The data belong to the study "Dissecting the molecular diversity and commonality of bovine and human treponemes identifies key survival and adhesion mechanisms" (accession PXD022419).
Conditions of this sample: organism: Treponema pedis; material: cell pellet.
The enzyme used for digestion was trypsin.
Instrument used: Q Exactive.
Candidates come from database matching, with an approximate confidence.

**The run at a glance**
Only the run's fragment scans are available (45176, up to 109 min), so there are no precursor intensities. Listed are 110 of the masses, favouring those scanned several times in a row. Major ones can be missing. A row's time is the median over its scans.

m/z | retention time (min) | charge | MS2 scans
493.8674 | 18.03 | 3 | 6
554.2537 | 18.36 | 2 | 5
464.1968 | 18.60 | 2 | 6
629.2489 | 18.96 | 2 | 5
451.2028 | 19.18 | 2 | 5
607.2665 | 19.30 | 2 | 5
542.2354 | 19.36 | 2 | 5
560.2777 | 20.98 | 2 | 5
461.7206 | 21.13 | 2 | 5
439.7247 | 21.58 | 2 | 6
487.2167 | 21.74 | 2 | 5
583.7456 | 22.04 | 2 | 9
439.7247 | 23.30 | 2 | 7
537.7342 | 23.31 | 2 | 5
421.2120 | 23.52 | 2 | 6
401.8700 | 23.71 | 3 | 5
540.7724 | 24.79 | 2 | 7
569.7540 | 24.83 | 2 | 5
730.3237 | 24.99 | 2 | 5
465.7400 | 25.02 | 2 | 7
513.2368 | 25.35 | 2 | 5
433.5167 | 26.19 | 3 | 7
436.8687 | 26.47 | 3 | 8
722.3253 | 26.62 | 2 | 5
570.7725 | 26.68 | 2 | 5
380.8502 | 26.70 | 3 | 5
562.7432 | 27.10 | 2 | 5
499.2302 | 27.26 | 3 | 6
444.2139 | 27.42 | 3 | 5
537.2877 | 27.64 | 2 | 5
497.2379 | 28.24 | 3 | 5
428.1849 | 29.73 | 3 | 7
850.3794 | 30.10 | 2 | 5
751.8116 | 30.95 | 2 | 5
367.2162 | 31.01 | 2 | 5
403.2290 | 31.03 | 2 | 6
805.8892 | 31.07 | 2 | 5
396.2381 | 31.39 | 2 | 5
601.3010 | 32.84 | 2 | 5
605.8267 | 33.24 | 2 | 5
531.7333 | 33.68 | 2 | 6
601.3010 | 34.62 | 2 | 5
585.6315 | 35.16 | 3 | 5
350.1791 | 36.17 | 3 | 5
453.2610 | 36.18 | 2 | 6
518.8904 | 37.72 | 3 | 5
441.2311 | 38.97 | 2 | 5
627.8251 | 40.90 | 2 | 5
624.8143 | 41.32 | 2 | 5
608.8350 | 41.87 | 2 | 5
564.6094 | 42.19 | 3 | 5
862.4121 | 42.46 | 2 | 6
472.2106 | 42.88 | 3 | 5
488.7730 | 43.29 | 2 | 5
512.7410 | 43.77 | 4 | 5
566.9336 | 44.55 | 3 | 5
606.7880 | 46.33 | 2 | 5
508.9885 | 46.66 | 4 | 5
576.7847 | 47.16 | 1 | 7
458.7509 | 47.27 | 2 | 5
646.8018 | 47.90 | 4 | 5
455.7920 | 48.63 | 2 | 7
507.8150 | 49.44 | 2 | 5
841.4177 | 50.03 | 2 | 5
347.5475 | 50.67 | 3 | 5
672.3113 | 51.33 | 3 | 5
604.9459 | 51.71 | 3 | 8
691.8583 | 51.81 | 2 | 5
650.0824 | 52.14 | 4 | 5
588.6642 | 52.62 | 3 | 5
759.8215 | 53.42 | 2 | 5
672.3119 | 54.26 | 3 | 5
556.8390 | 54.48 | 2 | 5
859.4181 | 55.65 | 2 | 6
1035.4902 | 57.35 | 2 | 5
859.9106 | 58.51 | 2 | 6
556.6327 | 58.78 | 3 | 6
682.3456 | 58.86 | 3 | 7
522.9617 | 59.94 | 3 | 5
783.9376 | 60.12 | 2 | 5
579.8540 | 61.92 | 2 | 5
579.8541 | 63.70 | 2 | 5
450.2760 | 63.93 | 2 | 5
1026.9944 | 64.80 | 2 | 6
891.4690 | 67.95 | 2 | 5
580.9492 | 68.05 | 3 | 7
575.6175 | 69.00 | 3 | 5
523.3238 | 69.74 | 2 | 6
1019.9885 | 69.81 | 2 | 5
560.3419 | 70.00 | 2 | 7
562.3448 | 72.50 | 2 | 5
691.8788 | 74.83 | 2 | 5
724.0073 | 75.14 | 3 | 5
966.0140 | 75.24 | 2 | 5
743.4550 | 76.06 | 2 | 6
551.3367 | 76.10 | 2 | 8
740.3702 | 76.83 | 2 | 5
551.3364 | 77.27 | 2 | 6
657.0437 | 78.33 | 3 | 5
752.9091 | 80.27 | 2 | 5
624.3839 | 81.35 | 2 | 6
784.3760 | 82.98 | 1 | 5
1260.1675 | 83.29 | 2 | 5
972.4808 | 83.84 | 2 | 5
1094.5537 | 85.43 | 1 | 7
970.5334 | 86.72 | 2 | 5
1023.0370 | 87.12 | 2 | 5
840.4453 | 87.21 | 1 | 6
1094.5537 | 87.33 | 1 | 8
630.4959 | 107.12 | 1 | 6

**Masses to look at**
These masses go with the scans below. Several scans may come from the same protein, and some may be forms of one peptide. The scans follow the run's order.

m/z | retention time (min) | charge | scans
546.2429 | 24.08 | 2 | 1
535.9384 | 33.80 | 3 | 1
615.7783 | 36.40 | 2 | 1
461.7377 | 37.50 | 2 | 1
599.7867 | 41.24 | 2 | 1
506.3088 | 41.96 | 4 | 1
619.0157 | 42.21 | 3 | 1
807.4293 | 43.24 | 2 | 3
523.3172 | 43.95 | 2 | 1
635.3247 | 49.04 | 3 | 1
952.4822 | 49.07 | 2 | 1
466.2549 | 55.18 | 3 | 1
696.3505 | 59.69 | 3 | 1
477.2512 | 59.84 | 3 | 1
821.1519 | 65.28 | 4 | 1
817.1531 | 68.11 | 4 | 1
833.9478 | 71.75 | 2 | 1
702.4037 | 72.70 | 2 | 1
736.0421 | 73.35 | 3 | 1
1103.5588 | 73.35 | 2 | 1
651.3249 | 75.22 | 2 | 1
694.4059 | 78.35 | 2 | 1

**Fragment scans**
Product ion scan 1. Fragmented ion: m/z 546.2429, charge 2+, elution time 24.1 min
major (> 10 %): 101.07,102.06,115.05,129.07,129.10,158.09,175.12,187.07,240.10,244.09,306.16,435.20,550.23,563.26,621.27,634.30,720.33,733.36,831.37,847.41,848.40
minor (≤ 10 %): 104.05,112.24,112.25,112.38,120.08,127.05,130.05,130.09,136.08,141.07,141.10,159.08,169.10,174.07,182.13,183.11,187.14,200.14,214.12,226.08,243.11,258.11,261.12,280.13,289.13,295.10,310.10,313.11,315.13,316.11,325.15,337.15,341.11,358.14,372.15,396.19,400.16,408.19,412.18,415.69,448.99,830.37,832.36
Ions assigned:
175.12: y1 +R
306.16: y2 +M
435.20: y3 +E
550.23: y4 +D
621.27: y5 +A
720.33: y6 +V
848.40: y7 +Q
115.05: b2 +GG
244.09: b3 +E
372.15: b4 +Q
158.09: y1-NH3
289.13: y2-NH3
830.37: y7-H2O
831.37: y7-NH3
415.69: y7-H2O²⁺
226.08: b3-H2O
159.08: int. GE-CO
187.07: int. GE
240.10: int. EQ-H2O
258.11: int. EQ
315.13: int. GEQ
316.11: int. ADE
101.07: Q immonium
102.06: E immonium
104.05: M immonium
Leading candidate: GGEQVADEMR (high, 99%)
Source protein: Methyl-accepting chemotaxis protein (FUT82_14555, A0AAE6IVV8, Treponema phagedenis)

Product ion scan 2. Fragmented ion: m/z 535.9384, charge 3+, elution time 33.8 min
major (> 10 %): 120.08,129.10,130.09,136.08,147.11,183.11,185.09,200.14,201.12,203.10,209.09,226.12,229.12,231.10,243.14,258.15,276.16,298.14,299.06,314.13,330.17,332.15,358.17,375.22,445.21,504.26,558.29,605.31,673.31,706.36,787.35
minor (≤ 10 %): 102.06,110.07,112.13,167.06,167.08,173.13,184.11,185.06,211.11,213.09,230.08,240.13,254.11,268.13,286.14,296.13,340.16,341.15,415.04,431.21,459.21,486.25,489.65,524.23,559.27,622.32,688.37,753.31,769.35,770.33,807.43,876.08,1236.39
Ions assigned:
147.11: y1 +K
276.16: y2 +E
375.22: y3 +V
504.26: y4 +E
605.31: y5 +T
706.36: y6 +T
243.14: b2 +NK
358.17: b3 +D
445.21: b4 +S
558.29: b5 +I
673.31: b6 +D
787.35: b7 +N
129.10: y1-H2O
130.09: y1-NH3
258.15: y2-H2O
486.25: y4-H2O
226.12: b2-NH3
340.16: b3-H2O
341.15: b3-NH3
769.35: b7-H2O
770.33: b7-NH3
173.13: int. SI-CO
183.11: int. SI-H2O
185.09: int. TT-H2O
201.12: int. SI
203.10: int. TT
213.09: int. TE-H2O
229.12: int. ID
230.08: int. DN
231.10: int. TE
314.13: int. TTE-H2O
330.17: int. TEV
332.15: int. TTE
431.21: int. TTEV
459.21: int. TEVE
102.06: E immonium
Leading candidate: NKDSIDNLTTEVEK (high, 99%)
Source protein: Methyl-accepting chemotaxis protein (FUT82_14555, A0AAE6IVV8, Treponema phagedenis)

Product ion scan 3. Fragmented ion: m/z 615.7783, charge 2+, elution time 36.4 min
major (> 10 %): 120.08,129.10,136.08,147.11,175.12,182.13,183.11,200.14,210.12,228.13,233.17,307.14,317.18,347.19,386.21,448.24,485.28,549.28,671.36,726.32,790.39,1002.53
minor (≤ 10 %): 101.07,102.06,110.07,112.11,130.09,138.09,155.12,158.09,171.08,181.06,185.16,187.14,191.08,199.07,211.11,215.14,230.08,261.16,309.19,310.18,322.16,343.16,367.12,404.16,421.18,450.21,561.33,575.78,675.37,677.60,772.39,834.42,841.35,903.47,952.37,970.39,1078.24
Ions assigned:
147.11: y1 +K
307.14: y2 +C(cam)
421.18: y3 +N
726.32: y6 +GTF
841.35: y7 +D
970.39: y8 +E
261.16: b2 +FI
129.10: y1-H2O
130.09: y1-NH3
404.16: y3-NH3
952.37: y8-H2O
233.17: a2
102.06: E immonium
120.08: F immonium
Leading candidate: FIEDGTFNC(cam)K (high, 99%)
Source protein: DUF1858 domain-containing protein (TPE_2466, S5ZWX6, Treponema pedis)

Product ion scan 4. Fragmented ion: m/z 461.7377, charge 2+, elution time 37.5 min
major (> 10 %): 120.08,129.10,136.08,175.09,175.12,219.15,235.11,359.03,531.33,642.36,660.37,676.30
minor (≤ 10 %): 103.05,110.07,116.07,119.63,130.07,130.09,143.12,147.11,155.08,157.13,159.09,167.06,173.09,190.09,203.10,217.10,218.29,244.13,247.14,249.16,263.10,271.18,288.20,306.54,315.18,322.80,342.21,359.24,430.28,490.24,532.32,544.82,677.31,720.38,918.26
Ions assigned:
175.12: y1 +R
288.20: y2 +L
359.24: y3 +A
430.28: y4 +A
531.33: y5 +T
660.37: y6 +E
263.10: b2 +DF
271.18: y2-NH3
342.21: y3-NH3
642.36: y6-H2O
235.11: a2
155.08: int. TA-H2O
173.09: int. TA
244.13: int. TAA
120.08: F immonium
Leading candidate: DFETAALR (fairly high, 95%)
Source protein: DUF1858 domain-containing protein (TPE_2466, S5ZWX6, Treponema pedis)

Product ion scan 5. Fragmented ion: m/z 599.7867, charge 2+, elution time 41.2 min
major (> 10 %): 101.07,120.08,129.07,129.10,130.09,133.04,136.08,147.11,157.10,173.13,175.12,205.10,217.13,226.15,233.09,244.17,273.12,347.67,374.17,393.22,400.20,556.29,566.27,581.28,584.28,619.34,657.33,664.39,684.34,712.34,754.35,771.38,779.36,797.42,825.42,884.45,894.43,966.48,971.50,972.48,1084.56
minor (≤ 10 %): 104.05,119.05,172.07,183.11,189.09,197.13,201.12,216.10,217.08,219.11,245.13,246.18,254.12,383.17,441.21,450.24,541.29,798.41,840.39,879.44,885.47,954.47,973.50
Ions assigned:
147.11: y1 +K
450.24: y4 +TAM
581.28: y5 +M
879.44: y8 +ANL
966.48: y9 +S
233.09: b2 +TM
129.10: y1-H2O
130.09: y1-NH3
205.10: a2
104.05: M immonium
Leading candidate: TMSANLMTAMK (fairly high, 90%)
Source protein: Methyl-accepting chemotaxis protein (FUT82_14555, A0AAE6IVV8, Treponema phagedenis)
Likely also present: NREPSQISINTYAFR [z=3] - y1 175.12, y3 393.22, b3 400.20, y4 556.29, b5 584.28, b6 712.34, y6 771.38, b7 825.42, y8 971.50

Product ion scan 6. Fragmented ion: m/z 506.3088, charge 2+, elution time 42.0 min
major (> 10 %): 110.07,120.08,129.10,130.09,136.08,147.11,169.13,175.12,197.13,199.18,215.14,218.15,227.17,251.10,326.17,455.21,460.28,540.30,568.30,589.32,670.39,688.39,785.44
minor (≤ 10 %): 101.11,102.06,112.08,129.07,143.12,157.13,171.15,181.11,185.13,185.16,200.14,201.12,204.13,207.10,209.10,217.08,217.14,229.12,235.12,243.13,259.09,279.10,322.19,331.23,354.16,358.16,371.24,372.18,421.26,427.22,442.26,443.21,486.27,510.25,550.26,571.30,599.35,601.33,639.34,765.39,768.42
Ions assigned:
147.11: y1 +K
218.15: y2 +A
331.23: y3 +L
460.28: y4 +E
589.32: y5 +E
688.39: y6 +V
785.44: y7 +P
227.17: b2 +II
129.10: y1-H2O
130.09: y1-NH3
200.14: y2-H2O
201.12: y2-NH3
442.26: y4-H2O
571.30: y5-H2O
199.18: a2
326.17: int. PVE
354.16: int. EEL-H2O
358.16: int. VEE
372.18: int. EEL
443.21: int. EELA
455.21: int. PVEE
568.30: int. PVEEL
639.34: int. PVEELA
101.11: K immonium
102.06: E immonium
Leading candidate: IIPVEELAK (high, 99%)
Source protein: Methyl-accepting chemotaxis protein (FUT82_14555, A0AAE6IVV8, Treponema phagedenis)

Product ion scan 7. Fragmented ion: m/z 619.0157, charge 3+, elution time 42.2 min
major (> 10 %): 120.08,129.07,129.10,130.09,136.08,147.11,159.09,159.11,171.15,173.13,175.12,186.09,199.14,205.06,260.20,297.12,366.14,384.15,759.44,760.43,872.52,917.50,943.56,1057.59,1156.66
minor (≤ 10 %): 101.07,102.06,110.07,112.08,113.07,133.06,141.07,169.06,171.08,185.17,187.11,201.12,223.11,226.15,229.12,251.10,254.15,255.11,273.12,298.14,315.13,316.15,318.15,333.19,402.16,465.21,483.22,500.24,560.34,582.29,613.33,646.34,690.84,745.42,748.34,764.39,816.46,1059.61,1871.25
Ions assigned:
147.11: y1 +K
260.20: y2 +I
560.34: y5 +GDK
759.44: y7 +AQ
872.52: y8 +I
943.56: y9 +A
1057.59: y10 +N
1156.66: y11 +V
199.14: b2 +VV
129.10: y1-H2O
130.09: y1-NH3
582.29: b6-H2O
171.15: a2
613.33: precursor-NH3³⁺
255.11: int. GQS-H2O
273.12: int. GQS
297.12: int. EGQ-H2O
315.13: int. EGQ
402.16: int. EGQS
101.07: Q immonium
102.06: E immonium
Leading candidate: VVEGQSVVNAIAQGDKIK (high, 99%)
Source protein: peptidylprolyl isomerase (TPE_2774, S6A5C3, Treponema pedis)

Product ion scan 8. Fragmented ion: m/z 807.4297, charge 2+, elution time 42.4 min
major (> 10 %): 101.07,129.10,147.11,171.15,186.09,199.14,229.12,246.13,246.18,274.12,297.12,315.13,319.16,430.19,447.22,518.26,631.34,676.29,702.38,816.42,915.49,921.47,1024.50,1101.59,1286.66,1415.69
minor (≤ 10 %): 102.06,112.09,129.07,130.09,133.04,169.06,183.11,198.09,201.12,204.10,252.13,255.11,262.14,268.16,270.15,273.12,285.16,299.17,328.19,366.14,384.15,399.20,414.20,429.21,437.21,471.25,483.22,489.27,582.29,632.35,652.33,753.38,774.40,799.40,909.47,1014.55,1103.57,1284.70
Against scan 7, the neutral mass is about 241.18 Da lighter. Shared peaks include that scan's b2 and y1. Shifted by that mass: scan 7's y5 to 319.16 (y3 here), y7 to 518.26 (y5 here), y8 to 631.34 (y6 here), y9 to 702.38 (y7 here), y10 to 816.42 (y8 here).
Ions assigned:
147.11: y1 +K
262.14: y2 +D
319.16: y3 +G
447.22: y4 +Q
518.26: y5 +A
631.34: y6 +I
702.38: y7 +A
816.42: y8 +N
915.49: y9 +V
1014.55: y10 +V
1101.59: y11 +S
1286.66: y13 +GQ
199.14: b2 +VV
328.19: b3 +E
129.10: y1-H2O
130.09: y1-NH3
429.21: y4-H2O
430.19: y4-NH3
799.40: y8-NH3
582.29: b6-H2O
171.15: a2
186.09: int. GQ
201.12: int. VE-CO
229.12: int. VE
255.11: int. GQS-H2O
273.12: int. GQS
285.16: int. VNA
297.12: int. EGQ-H2O
299.17: int. NAI
315.13: int. EGQ
414.20: int. VEGQ
101.07: Q immonium
102.06: E immonium
Leading candidate: VVEGQSVVNAIAQGDK (high, 99%)
Source protein: peptidylprolyl isomerase (TPE_2774, S6A5C3, Treponema pedis)
Likely also present: C(cam)ILC(cam)M(ox)PATYAGDVK [z=2] - y2 246.18, b2 274.12, y5 489.27, y6 652.33, y7 753.38, y9 921.47

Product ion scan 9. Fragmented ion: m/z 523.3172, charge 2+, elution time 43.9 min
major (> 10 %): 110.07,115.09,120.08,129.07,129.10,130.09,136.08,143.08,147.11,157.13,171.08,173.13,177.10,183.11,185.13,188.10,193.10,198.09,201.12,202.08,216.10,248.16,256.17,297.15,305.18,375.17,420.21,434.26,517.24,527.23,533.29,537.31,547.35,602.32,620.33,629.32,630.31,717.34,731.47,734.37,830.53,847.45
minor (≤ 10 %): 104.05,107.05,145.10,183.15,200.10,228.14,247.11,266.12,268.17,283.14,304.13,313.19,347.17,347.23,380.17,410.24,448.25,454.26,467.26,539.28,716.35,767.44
Ions assigned:
147.11: y1 +K
347.23: y3 +SI
434.26: y4 +S
547.35: y5 +L
731.47: y7 +AL
830.53: y8 +V
216.10: b2 +NT
129.10: y1-H2O
130.09: y1-NH3
198.09: b2-H2O
297.15: b3-H2O
188.10: a2
Leading candidate: NTVALLSSIK (high, 99%)
Source protein: Methyl-accepting chemotaxis protein (FUT82_14555, A0AAE6IVV8, Treponema phagedenis)
Likely also present: LAAAGYTAINSLDGTK [z=3] - b2 185.13, y2 248.16, b3 256.17, y3 305.18, y4 420.21, y5 533.29, y6 620.33, y7 734.37, y8 847.45

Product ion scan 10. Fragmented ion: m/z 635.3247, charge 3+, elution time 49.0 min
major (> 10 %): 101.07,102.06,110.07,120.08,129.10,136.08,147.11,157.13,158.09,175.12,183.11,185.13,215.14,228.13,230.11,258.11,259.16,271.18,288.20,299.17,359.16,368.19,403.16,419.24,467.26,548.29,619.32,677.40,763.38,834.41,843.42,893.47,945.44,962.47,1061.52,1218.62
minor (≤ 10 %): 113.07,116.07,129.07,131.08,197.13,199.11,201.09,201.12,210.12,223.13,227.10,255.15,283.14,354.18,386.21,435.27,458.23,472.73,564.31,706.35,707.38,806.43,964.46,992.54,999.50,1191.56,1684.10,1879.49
Ions assigned:
175.12: y1 +R
288.20: y2 +L
419.24: y3 +M
210.12: y3²⁺
548.29: y4 +E
619.32: y5 +A
706.35: y6 +S
763.38: y7 +G
834.41: y8 +A
962.47: y9 +Q
1061.52: y10 +V
185.13: b2 +AI
299.17: b3 +N
386.21: b4 +S
843.42: b8
158.09: y1-NH3
945.44: y9-NH3
472.73: y9-H2O²⁺
368.19: b4-H2O
467.26: b5-H2O
157.13: a2
271.18: a3
129.07: int. AG
183.11: int. VT-H2O
201.09: int. AE
201.12: int. VT
228.13: int. IN
230.11: int. TQ
258.11: int. QE
359.16: int. TQE
458.23: int. VTQE
101.07: Q immonium
102.06: E immonium
Leading candidate: AINSVTQEVQAGSAEMLR (high, 99%)
Source protein: Methyl-accepting chemotaxis protein (FUT82_14555, A0AAE6IVV8, Treponema phagedenis)
Likely also present: KEDAKLPEVSELEFIR [z=3] - y3 435.27, y4 564.31, y5 677.40, y7 893.47, y8 992.54

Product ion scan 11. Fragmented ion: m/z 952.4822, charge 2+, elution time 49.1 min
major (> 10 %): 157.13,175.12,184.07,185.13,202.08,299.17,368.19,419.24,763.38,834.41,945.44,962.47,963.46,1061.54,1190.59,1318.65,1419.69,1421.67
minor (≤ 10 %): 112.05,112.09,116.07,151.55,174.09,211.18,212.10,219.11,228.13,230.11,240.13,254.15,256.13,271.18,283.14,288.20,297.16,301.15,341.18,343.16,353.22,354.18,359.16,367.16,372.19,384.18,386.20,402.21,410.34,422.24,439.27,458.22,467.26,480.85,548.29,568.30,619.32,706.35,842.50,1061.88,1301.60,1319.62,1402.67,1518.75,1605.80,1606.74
Same neutral mass as scan 10, at another charge and at about the same time. The peaks in common include that scan's y3, y4, y5, y6, y7, y8, y9 and y10.
Ions assigned:
175.12: y1 +R
288.20: y2 +L
419.24: y3 +M
548.29: y4 +E
619.32: y5 +A
706.35: y6 +S
763.38: y7 +G
834.41: y8 +A
962.47: y9 +Q
1061.54: y10 +V
1190.59: y11 +E
1318.65: y12 +Q
1419.69: y13 +T
1518.75: y14 +V
1605.80: y15 +S
185.13: b2 +AI
299.17: b3 +N
386.20: b4 +S
945.44: y9-NH3
1301.60: y12-NH3
1402.67: y13-NH3
368.19: b4-H2O
467.26: b5-H2O
568.30: b6-H2O
157.13: a2
271.18: a3
174.09: int. NS-CO
184.07: int. NS-H2O
202.08: int. NS
212.10: int. TQ-H2O
228.13: int. IN
230.11: int. TQ
283.14: int. NSV-H2O
301.15: int. NSV
359.16: int. TQE
458.22: int. VTQE
112.09: R-NH3 immonium
Leading candidate: AINSVTQEVQAGSAEMLR (high, 99%)
Source protein: Methyl-accepting chemotaxis protein (FUT82_14555, A0AAE6IVV8, Treponema phagedenis)

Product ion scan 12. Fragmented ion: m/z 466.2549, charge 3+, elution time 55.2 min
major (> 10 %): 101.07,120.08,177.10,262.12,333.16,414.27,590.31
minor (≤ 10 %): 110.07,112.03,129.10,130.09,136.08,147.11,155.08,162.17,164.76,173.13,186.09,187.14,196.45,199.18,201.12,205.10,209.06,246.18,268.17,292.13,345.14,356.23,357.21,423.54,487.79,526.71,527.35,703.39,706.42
Ions assigned:
147.11: y1 +K
246.18: y2 +V
590.31: y5 +SEQ
703.39: y6 +L
262.12: b2 +FN
333.16: b3 +A
129.10: y1-H2O
130.09: y1-NH3
356.23: y3-H2O
357.21: y3-NH3
173.13: int. LS-CO
186.09: int. NA
201.12: int. LS
345.14: int. SEQ
101.07: Q immonium
120.08: F immonium
Leading candidate: FNAIFTLSEQVK (high, 99%)
Source protein: Methyl-accepting chemotaxis protein (FUT82_14555, A0AAE6IVV8, Treponema phagedenis)

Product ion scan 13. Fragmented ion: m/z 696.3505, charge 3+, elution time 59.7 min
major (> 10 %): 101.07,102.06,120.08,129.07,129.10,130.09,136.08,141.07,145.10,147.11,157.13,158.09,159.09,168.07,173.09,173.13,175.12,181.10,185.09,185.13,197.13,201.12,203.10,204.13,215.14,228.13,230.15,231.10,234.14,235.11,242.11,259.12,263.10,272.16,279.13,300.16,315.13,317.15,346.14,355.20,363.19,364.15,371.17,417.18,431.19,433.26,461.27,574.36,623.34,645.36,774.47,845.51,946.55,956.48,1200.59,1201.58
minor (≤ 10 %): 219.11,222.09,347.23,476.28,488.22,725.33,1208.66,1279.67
Ions assigned:
147.11: y1 +K
363.19: y3 +SE
476.28: y4 +L
623.34: y5 +F
956.48: y8 +ADF
1200.59: y10 +PF
231.10: b2 +TE
129.10: y1-H2O
130.09: y1-NH3
173.09: y3-H2O²⁺
203.10: a2
317.15: a3
315.13: int. ENA
431.19: int. PFAD
725.33: int. PFADFF
102.06: E immonium
120.08: F immonium
Leading candidate: TENAEITKPFADFFLSEK (fairly high, 90%)
Source protein: DUF1858 domain-containing protein (TPE_2466, S5ZWX6, Treponema pedis)
Likely also present: IADFTASILNISK [z=2] - b2 185.13, y2 234.14, b3 300.16, y3 347.23, y4 461.27, y5 574.36, y8 845.51, y11 1208.66

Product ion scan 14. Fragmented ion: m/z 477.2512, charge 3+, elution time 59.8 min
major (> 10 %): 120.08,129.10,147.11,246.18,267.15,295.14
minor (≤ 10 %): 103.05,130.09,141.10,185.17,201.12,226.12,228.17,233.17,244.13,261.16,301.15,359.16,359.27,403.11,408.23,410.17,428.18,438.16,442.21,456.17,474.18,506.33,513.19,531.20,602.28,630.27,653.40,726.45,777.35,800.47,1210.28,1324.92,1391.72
Ions assigned:
147.11: y1 +K
246.18: y2 +V
359.27: y3 +I
506.33: y4 +F
653.40: y5 +F
800.47: y6 +F
244.13: b2 +KD
359.16: b3 +D
474.18: b4 +D
531.20: b5 +G
630.27: b6 +V
777.35: b7 +F
129.10: y1-H2O
130.09: y1-NH3
228.17: y2-H2O
226.12: b2-H2O
456.17: b4-H2O
513.19: b5-H2O
602.28: a6
233.17: int. FI-CO
261.16: int. FI
267.15: int. FF-CO
295.14: int. FF
403.11: int. DDDG
408.23: int. FFI
442.21: int. FFF
120.08: F immonium
Leading candidate: KDDDGVFFFIVK (high, 99%)
Source protein: peptidylprolyl isomerase (TPE_2774, S6A5C3, Treponema pedis)

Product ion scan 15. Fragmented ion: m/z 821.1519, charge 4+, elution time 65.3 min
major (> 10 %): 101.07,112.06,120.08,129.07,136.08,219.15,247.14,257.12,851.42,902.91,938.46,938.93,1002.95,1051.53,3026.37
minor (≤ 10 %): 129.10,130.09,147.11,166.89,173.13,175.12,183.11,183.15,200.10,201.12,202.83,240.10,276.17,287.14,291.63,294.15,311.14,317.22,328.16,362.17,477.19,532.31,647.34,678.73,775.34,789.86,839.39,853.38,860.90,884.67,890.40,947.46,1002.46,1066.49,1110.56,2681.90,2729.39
Ions assigned:
147.11: y1 +K
317.22: y3 +AV
532.31: y5 +SQ
647.34: y6 +D
851.42: y8 +GF
938.46: y9 +S
1051.53: y10 +I
247.14: b2 +VF
362.17: b3 +D
477.19: b4 +D
902.91: b16²⁺
1002.46: b18²⁺ +AQ
1066.49: b19²⁺ +Q
129.10: y1-H2O
130.09: y1-NH3
219.15: a2
129.07: int. AG
173.13: int. IS-CO
183.11: int. IS-H2O
200.10: int. AQ
201.12: int. IS
257.12: int. QQ
328.16: int. AQQ
101.07: Q immonium
120.08: F immonium
Leading candidate: VFDDSDM(ox)HKPLEFVAGAQQVISGFDSQAVK (fairly high, 90%)
Source protein: peptidylprolyl isomerase (TPE_2774, S6A5C3, Treponema pedis)

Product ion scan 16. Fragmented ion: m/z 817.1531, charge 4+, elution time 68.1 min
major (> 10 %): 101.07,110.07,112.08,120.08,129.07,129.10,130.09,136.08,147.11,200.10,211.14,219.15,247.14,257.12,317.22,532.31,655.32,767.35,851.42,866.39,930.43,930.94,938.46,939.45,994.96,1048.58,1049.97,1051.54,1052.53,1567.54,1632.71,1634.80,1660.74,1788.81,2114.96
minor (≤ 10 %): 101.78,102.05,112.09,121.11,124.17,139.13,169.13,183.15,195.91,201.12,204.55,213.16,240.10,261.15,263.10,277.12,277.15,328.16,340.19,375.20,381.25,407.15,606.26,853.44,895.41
Relative to scan 15, the neutral mass is about 16.00 Da lighter. The peaks in common include that scan's b2, y1, y3, y5, y8, y9 and y10.
Ions assigned:
147.11: y1 +K
317.22: y3 +AV
532.31: y5 +SQ
851.42: y8 +GFD
938.46: y9 +S
1051.54: y10 +I
247.14: b2 +VF
1660.74: b14
866.39: b15²⁺ +A
1788.81: b16 +G
930.43: b17²⁺ +A
129.10: y1-H2O
130.09: y1-NH3
1049.97: b19-NH3²⁺
219.15: a2
129.07: int. AG
183.15: int. PL-CO
200.10: int. AQ
201.12: int. IS
211.14: int. PL
213.16: int. VI
257.12: int. QQ
263.10: int. FD
277.12: int. EF
328.16: int. AQQ
340.19: int. PLE
375.20: int. FVAG
407.15: int. SGFD
101.07: Q immonium
102.05: E immonium
110.07: H immonium
120.08: F immonium
Leading candidate: VFDDSDMHKPLEFVAGAQQVISGFDSQAVK (fairly high, 90%)
Source protein: peptidylprolyl isomerase (TPE_2774, S6A5C3, Treponema pedis)

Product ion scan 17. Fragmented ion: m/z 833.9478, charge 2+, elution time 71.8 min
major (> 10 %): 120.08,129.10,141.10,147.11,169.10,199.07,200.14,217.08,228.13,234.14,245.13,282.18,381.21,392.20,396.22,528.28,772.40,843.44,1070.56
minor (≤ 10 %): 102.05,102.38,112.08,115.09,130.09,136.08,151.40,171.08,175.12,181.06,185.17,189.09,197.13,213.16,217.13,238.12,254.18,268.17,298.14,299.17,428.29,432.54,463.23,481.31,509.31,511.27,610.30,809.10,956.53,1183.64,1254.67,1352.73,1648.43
Ions assigned:
147.11: y1 +K
234.14: y2 +S
381.21: y3 +F
528.28: y4 +F
772.40: y6 +PF
843.44: y7 +A
956.53: y8 +I
1070.56: y9 +N
1183.64: y10 +I
1254.67: y11 +A
217.08: b2 +ES
129.10: y1-H2O
130.09: y1-NH3
199.07: b2-H2O
298.14: b3-H2O
102.05: a1
189.09: a2
141.10: int. PA-CO
169.10: int. PA
197.13: int. VP
200.14: int. IN-CO
217.13: int. PF-CO
228.13: int. IN
245.13: int. PF
268.17: int. VPA
282.18: int. PAI
299.17: int. AIN
392.20: int. PFF
396.22: int. PAIN
463.23: int. APFF
509.31: int. PAINI
120.08: F immonium
Leading candidate: ESVPAINIAPFFFSK (high, 99%)
Source protein: DUF1858 domain-containing protein (TPE_2466, S5ZWX6, Treponema pedis)

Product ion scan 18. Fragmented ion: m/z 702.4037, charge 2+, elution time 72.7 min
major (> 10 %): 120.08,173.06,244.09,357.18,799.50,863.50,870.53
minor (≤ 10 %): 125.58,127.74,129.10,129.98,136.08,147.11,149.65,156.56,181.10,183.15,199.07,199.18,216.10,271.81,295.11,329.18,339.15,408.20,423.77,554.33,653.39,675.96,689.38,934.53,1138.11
Ions assigned:
147.11: y1 +K
863.50: y7
934.53: y8 +A
173.06: b2 +DG
244.09: b3 +A
357.18: b4 +I
129.10: y1-H2O
216.10: a3
329.18: a4
295.11: int. FM(ox)
408.20: int. IFM(ox)
120.08: F immonium
Leading candidate: DGAIIAPIFM(ox)LVK (high, 99%)
Source protein: DUF1858 domain-containing protein (TPE_2466, S5ZWX6, Treponema pedis)

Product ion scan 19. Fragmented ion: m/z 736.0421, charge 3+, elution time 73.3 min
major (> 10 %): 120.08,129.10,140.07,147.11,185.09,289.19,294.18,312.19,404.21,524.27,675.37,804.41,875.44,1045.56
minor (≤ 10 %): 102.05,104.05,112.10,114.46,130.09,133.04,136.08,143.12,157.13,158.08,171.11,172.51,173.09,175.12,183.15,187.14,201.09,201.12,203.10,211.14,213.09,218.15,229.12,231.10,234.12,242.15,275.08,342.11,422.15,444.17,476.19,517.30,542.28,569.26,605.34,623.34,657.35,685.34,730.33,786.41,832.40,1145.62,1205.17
Ions assigned:
147.11: y1 +K
218.15: y2 +A
289.19: y3 +A
404.21: y4 +D
517.30: y5 +L
675.37: y7 +GT
804.41: y8 +E
875.44: y9 +A
1045.56: y11 +GL
231.10: b2 +ET
542.28: b5 +PLT
129.10: y1-H2O
130.09: y1-NH3
201.12: y2-NH3
657.35: y7-H2O
213.09: b2-H2O
524.27: b5-H2O
623.34: b6-H2O
102.05: a1
203.10: a2
143.12: int. GL-CO
171.11: int. GL
173.09: int. AE-CO
183.15: int. PL-CO
201.09: int. AE
211.14: int. PL
229.12: int. LD
242.15: int. GLA
275.08: int. C(cam)N
294.18: int. TPL-H2O
312.19: int. TPL
422.15: int. C(cam)NF
685.34: int. PLTVC(cam)N
120.08: F immonium
133.04: C(cam) immonium
Leading candidate: ETPLTVC(cam)NFVGLAEGTLDAAK (high, 99%)
Source protein: peptidylprolyl isomerase (TPE_2774, S6A5C3, Treponema pedis)

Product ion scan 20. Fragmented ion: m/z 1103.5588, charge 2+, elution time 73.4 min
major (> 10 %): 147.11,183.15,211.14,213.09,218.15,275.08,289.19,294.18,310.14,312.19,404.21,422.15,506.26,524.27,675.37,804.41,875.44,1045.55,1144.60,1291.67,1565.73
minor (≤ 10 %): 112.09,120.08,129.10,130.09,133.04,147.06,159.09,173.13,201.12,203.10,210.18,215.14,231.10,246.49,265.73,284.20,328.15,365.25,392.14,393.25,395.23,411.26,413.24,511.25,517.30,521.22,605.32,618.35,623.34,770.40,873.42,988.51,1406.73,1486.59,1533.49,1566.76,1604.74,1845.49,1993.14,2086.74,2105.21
The same neutral mass as scan 19, in a different charge state and at about the same time. Recurring here: scan 19's y2, y3, y4, y5, y7, y8, y9 and y11.
Ions assigned:
147.11: y1 +K
218.15: y2 +A
289.19: y3 +A
404.21: y4 +D
517.30: y5 +L
618.35: y6 +T
675.37: y7 +G
804.41: y8 +E
875.44: y9 +A
1045.55: y11 +GL
1144.60: y12 +V
1291.67: y13 +F
988.51: y19²⁺
231.10: b2 +ET
328.15: b3 +P
129.10: y1-H2O
130.09: y1-NH3
201.12: y2-NH3
213.09: b2-H2O
310.14: b3-H2O
524.27: b5-H2O
623.34: b6-H2O
203.10: a2
183.15: int. PL-CO
211.14: int. PL
215.14: int. LT
275.08: int. C(cam)N
294.18: int. TPL-H2O
312.19: int. TPL
411.26: int. PLTV
422.15: int. C(cam)NF
521.22: int. VC(cam)NF
120.08: F immonium
133.04: C(cam) immonium
Leading candidate: ETPLTVC(cam)NFVGLAEGTLDAAK (high, 99%)
Source protein: peptidylprolyl isomerase (TPE_2774, S6A5C3, Treponema pedis)

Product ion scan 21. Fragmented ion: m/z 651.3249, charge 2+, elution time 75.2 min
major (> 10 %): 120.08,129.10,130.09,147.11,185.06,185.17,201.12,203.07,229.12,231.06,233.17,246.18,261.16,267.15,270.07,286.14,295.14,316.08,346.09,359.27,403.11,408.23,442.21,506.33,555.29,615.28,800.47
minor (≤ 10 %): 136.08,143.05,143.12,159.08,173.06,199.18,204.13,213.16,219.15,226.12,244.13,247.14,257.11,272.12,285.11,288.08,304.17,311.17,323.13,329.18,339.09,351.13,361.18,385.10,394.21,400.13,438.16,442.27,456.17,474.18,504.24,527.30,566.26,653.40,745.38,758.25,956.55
Relative to scan 14, the neutral mass is about 128.10 Da lighter. Shared peaks include scan 14's y1, y2, y3, y4, y5 and y6. Moved by the same mass: that scan's b3 to 231.06 (b2 here), b4 to 346.09 (b3 here), b5 to 403.11 (b4 here).
Ions assigned:
147.11: y1 +K
246.18: y2 +V
359.27: y3 +I
506.33: y4 +F
653.40: y5 +F
800.47: y6 +F
956.55: y8 +GV
231.06: b2 +DD
346.09: b3 +D
403.11: b4 +G
129.10: y1-H2O
130.09: y1-NH3
385.10: b4-H2O
203.07: a2
173.06: int. DG
185.17: int. IV-CO
213.16: int. IV
219.15: int. VF-CO
233.17: int. FI-CO
247.14: int. VF
261.16: int. FI
267.15: int. FF-CO
272.12: int. DGV
288.08: int. DDG
295.14: int. FF
304.17: int. GVF
394.21: int. VFF
408.23: int. FFI
442.21: int. FFF
555.29: int. FFFI
120.08: F immonium
Leading candidate: DDDGVFFFIVK (high, 99%)
Source protein: peptidylprolyl isomerase (TPE_2774, S6A5C3, Treponema pedis)

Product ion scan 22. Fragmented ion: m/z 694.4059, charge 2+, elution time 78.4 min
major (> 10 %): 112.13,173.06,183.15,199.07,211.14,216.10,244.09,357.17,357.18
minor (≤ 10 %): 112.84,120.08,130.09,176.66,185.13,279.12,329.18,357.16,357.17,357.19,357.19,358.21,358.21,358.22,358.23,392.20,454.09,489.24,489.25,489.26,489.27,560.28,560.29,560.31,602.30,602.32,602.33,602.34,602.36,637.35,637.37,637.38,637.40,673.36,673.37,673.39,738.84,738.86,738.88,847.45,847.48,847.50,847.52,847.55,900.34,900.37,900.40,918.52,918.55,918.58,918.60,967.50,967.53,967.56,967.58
Relative to scan 18, this peptide measures about 16.00 Da lighter. The peaks in common include scan 18's b2, b3 and b4. Moved by the same mass: that scan's y7 to 847.52, y8 to 918.55.
Ions assigned:
637.38: y5
847.52: y7 +PI
918.55: y8 +A
173.06: b2 +DG
244.09: b3 +A
357.18: b4 +I
130.09: y1-NH3
216.10: a3
329.18: a4
183.15: int. PI-CO
185.13: int. AI
211.14: int. PI
279.12: int. FM
358.21: int. PIF
489.25: int. PIFM
602.34: int. PIFML
120.08: F immonium
Leading candidate: DGAIIAPIFMLVK (high, 98%)
Source protein: DUF1858 domain-containing protein (TPE_2466, S5ZWX6, Treponema pedis)

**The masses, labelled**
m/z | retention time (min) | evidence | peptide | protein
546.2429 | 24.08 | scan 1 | GGEQVADEMR | Methyl-accepting chemotaxis protein (A0AAE6IVV8)
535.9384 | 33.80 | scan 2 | NKDSIDNLTTEVEK | Methyl-accepting chemotaxis protein (A0AAE6IVV8)
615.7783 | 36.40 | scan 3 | FIEDGTFNC(cam)K | DUF1858 domain-containing protein (S5ZWX6)
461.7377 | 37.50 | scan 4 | DFETAALR | DUF1858 domain-containing protein (S5ZWX6)
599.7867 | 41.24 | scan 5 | TMSANLMTAMK | Methyl-accepting chemotaxis protein (A0AAE6IVV8)
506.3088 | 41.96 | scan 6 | IIPVEELAK | Methyl-accepting chemotaxis protein (A0AAE6IVV8)
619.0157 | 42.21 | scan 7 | VVEGQSVVNAIAQGDKIK | peptidylprolyl isomerase (S6A5C3)
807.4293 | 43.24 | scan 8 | VVEGQSVVNAIAQGDK | peptidylprolyl isomerase (S6A5C3)
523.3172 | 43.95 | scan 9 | NTVALLSSIK | Methyl-accepting chemotaxis protein (A0AAE6IVV8)
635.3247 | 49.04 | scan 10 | AINSVTQEVQAGSAEMLR | Methyl-accepting chemotaxis protein (A0AAE6IVV8)
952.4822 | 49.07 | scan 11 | AINSVTQEVQAGSAEMLR | Methyl-accepting chemotaxis protein (A0AAE6IVV8)
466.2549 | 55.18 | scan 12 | FNAIFTLSEQVK | Methyl-accepting chemotaxis protein (A0AAE6IVV8)
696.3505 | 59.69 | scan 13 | TENAEITKPFADFFLSEK | DUF1858 domain-containing protein (S5ZWX6)
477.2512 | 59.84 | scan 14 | KDDDGVFFFIVK | peptidylprolyl isomerase (S6A5C3)
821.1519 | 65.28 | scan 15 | VFDDSDM(ox)HKPLEFVAGAQQVISGFDSQAVK | peptidylprolyl isomerase (S6A5C3)
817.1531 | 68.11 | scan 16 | VFDDSDMHKPLEFVAGAQQVISGFDSQAVK | peptidylprolyl isomerase (S6A5C3)
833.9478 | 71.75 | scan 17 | ESVPAINIAPFFFSK | DUF1858 domain-containing protein (S5ZWX6)
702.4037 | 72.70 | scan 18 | DGAIIAPIFM(ox)LVK | DUF1858 domain-containing protein (S5ZWX6)
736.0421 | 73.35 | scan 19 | ETPLTVC(cam)NFVGLAEGTLDAAK | peptidylprolyl isomerase (S6A5C3)
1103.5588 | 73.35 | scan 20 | ETPLTVC(cam)NFVGLAEGTLDAAK | peptidylprolyl isomerase (S6A5C3)
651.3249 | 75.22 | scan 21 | DDDGVFFFIVK | peptidylprolyl isomerase (S6A5C3)
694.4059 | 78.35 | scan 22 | DGAIIAPIFMLVK | DUF1858 domain-containing protein (S5ZWX6)

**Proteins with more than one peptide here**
- Scans 1, 2, 5, 6, 9, 10, 11 and 12: 7 peptides of Methyl-accepting chemotaxis protein (FUT82_14555, A0AAE6IVV8, Treponema phagedenis). These scans cover residues 23-31, 262-271, 484-506, 521-548 and 585-598 of its 601 residues.
- Scans 3, 4, 13, 17, 18 and 22: 5 peptides of DUF1858 domain-containing protein (TPE_2466, S5ZWX6, Treponema pedis). These scans cover residues 186-195, 303-317, 332-362 and 413-420 of its 421 residues.
- Scans 7, 8, 14, 15, 16, 19, 20 and 21: 6 peptides of peptidylprolyl isomerase (TPE_2774, S6A5C3, Treponema pedis). These scans cover residues 70-90, 176-193, 249-260 and 287-316 of its 358 residues.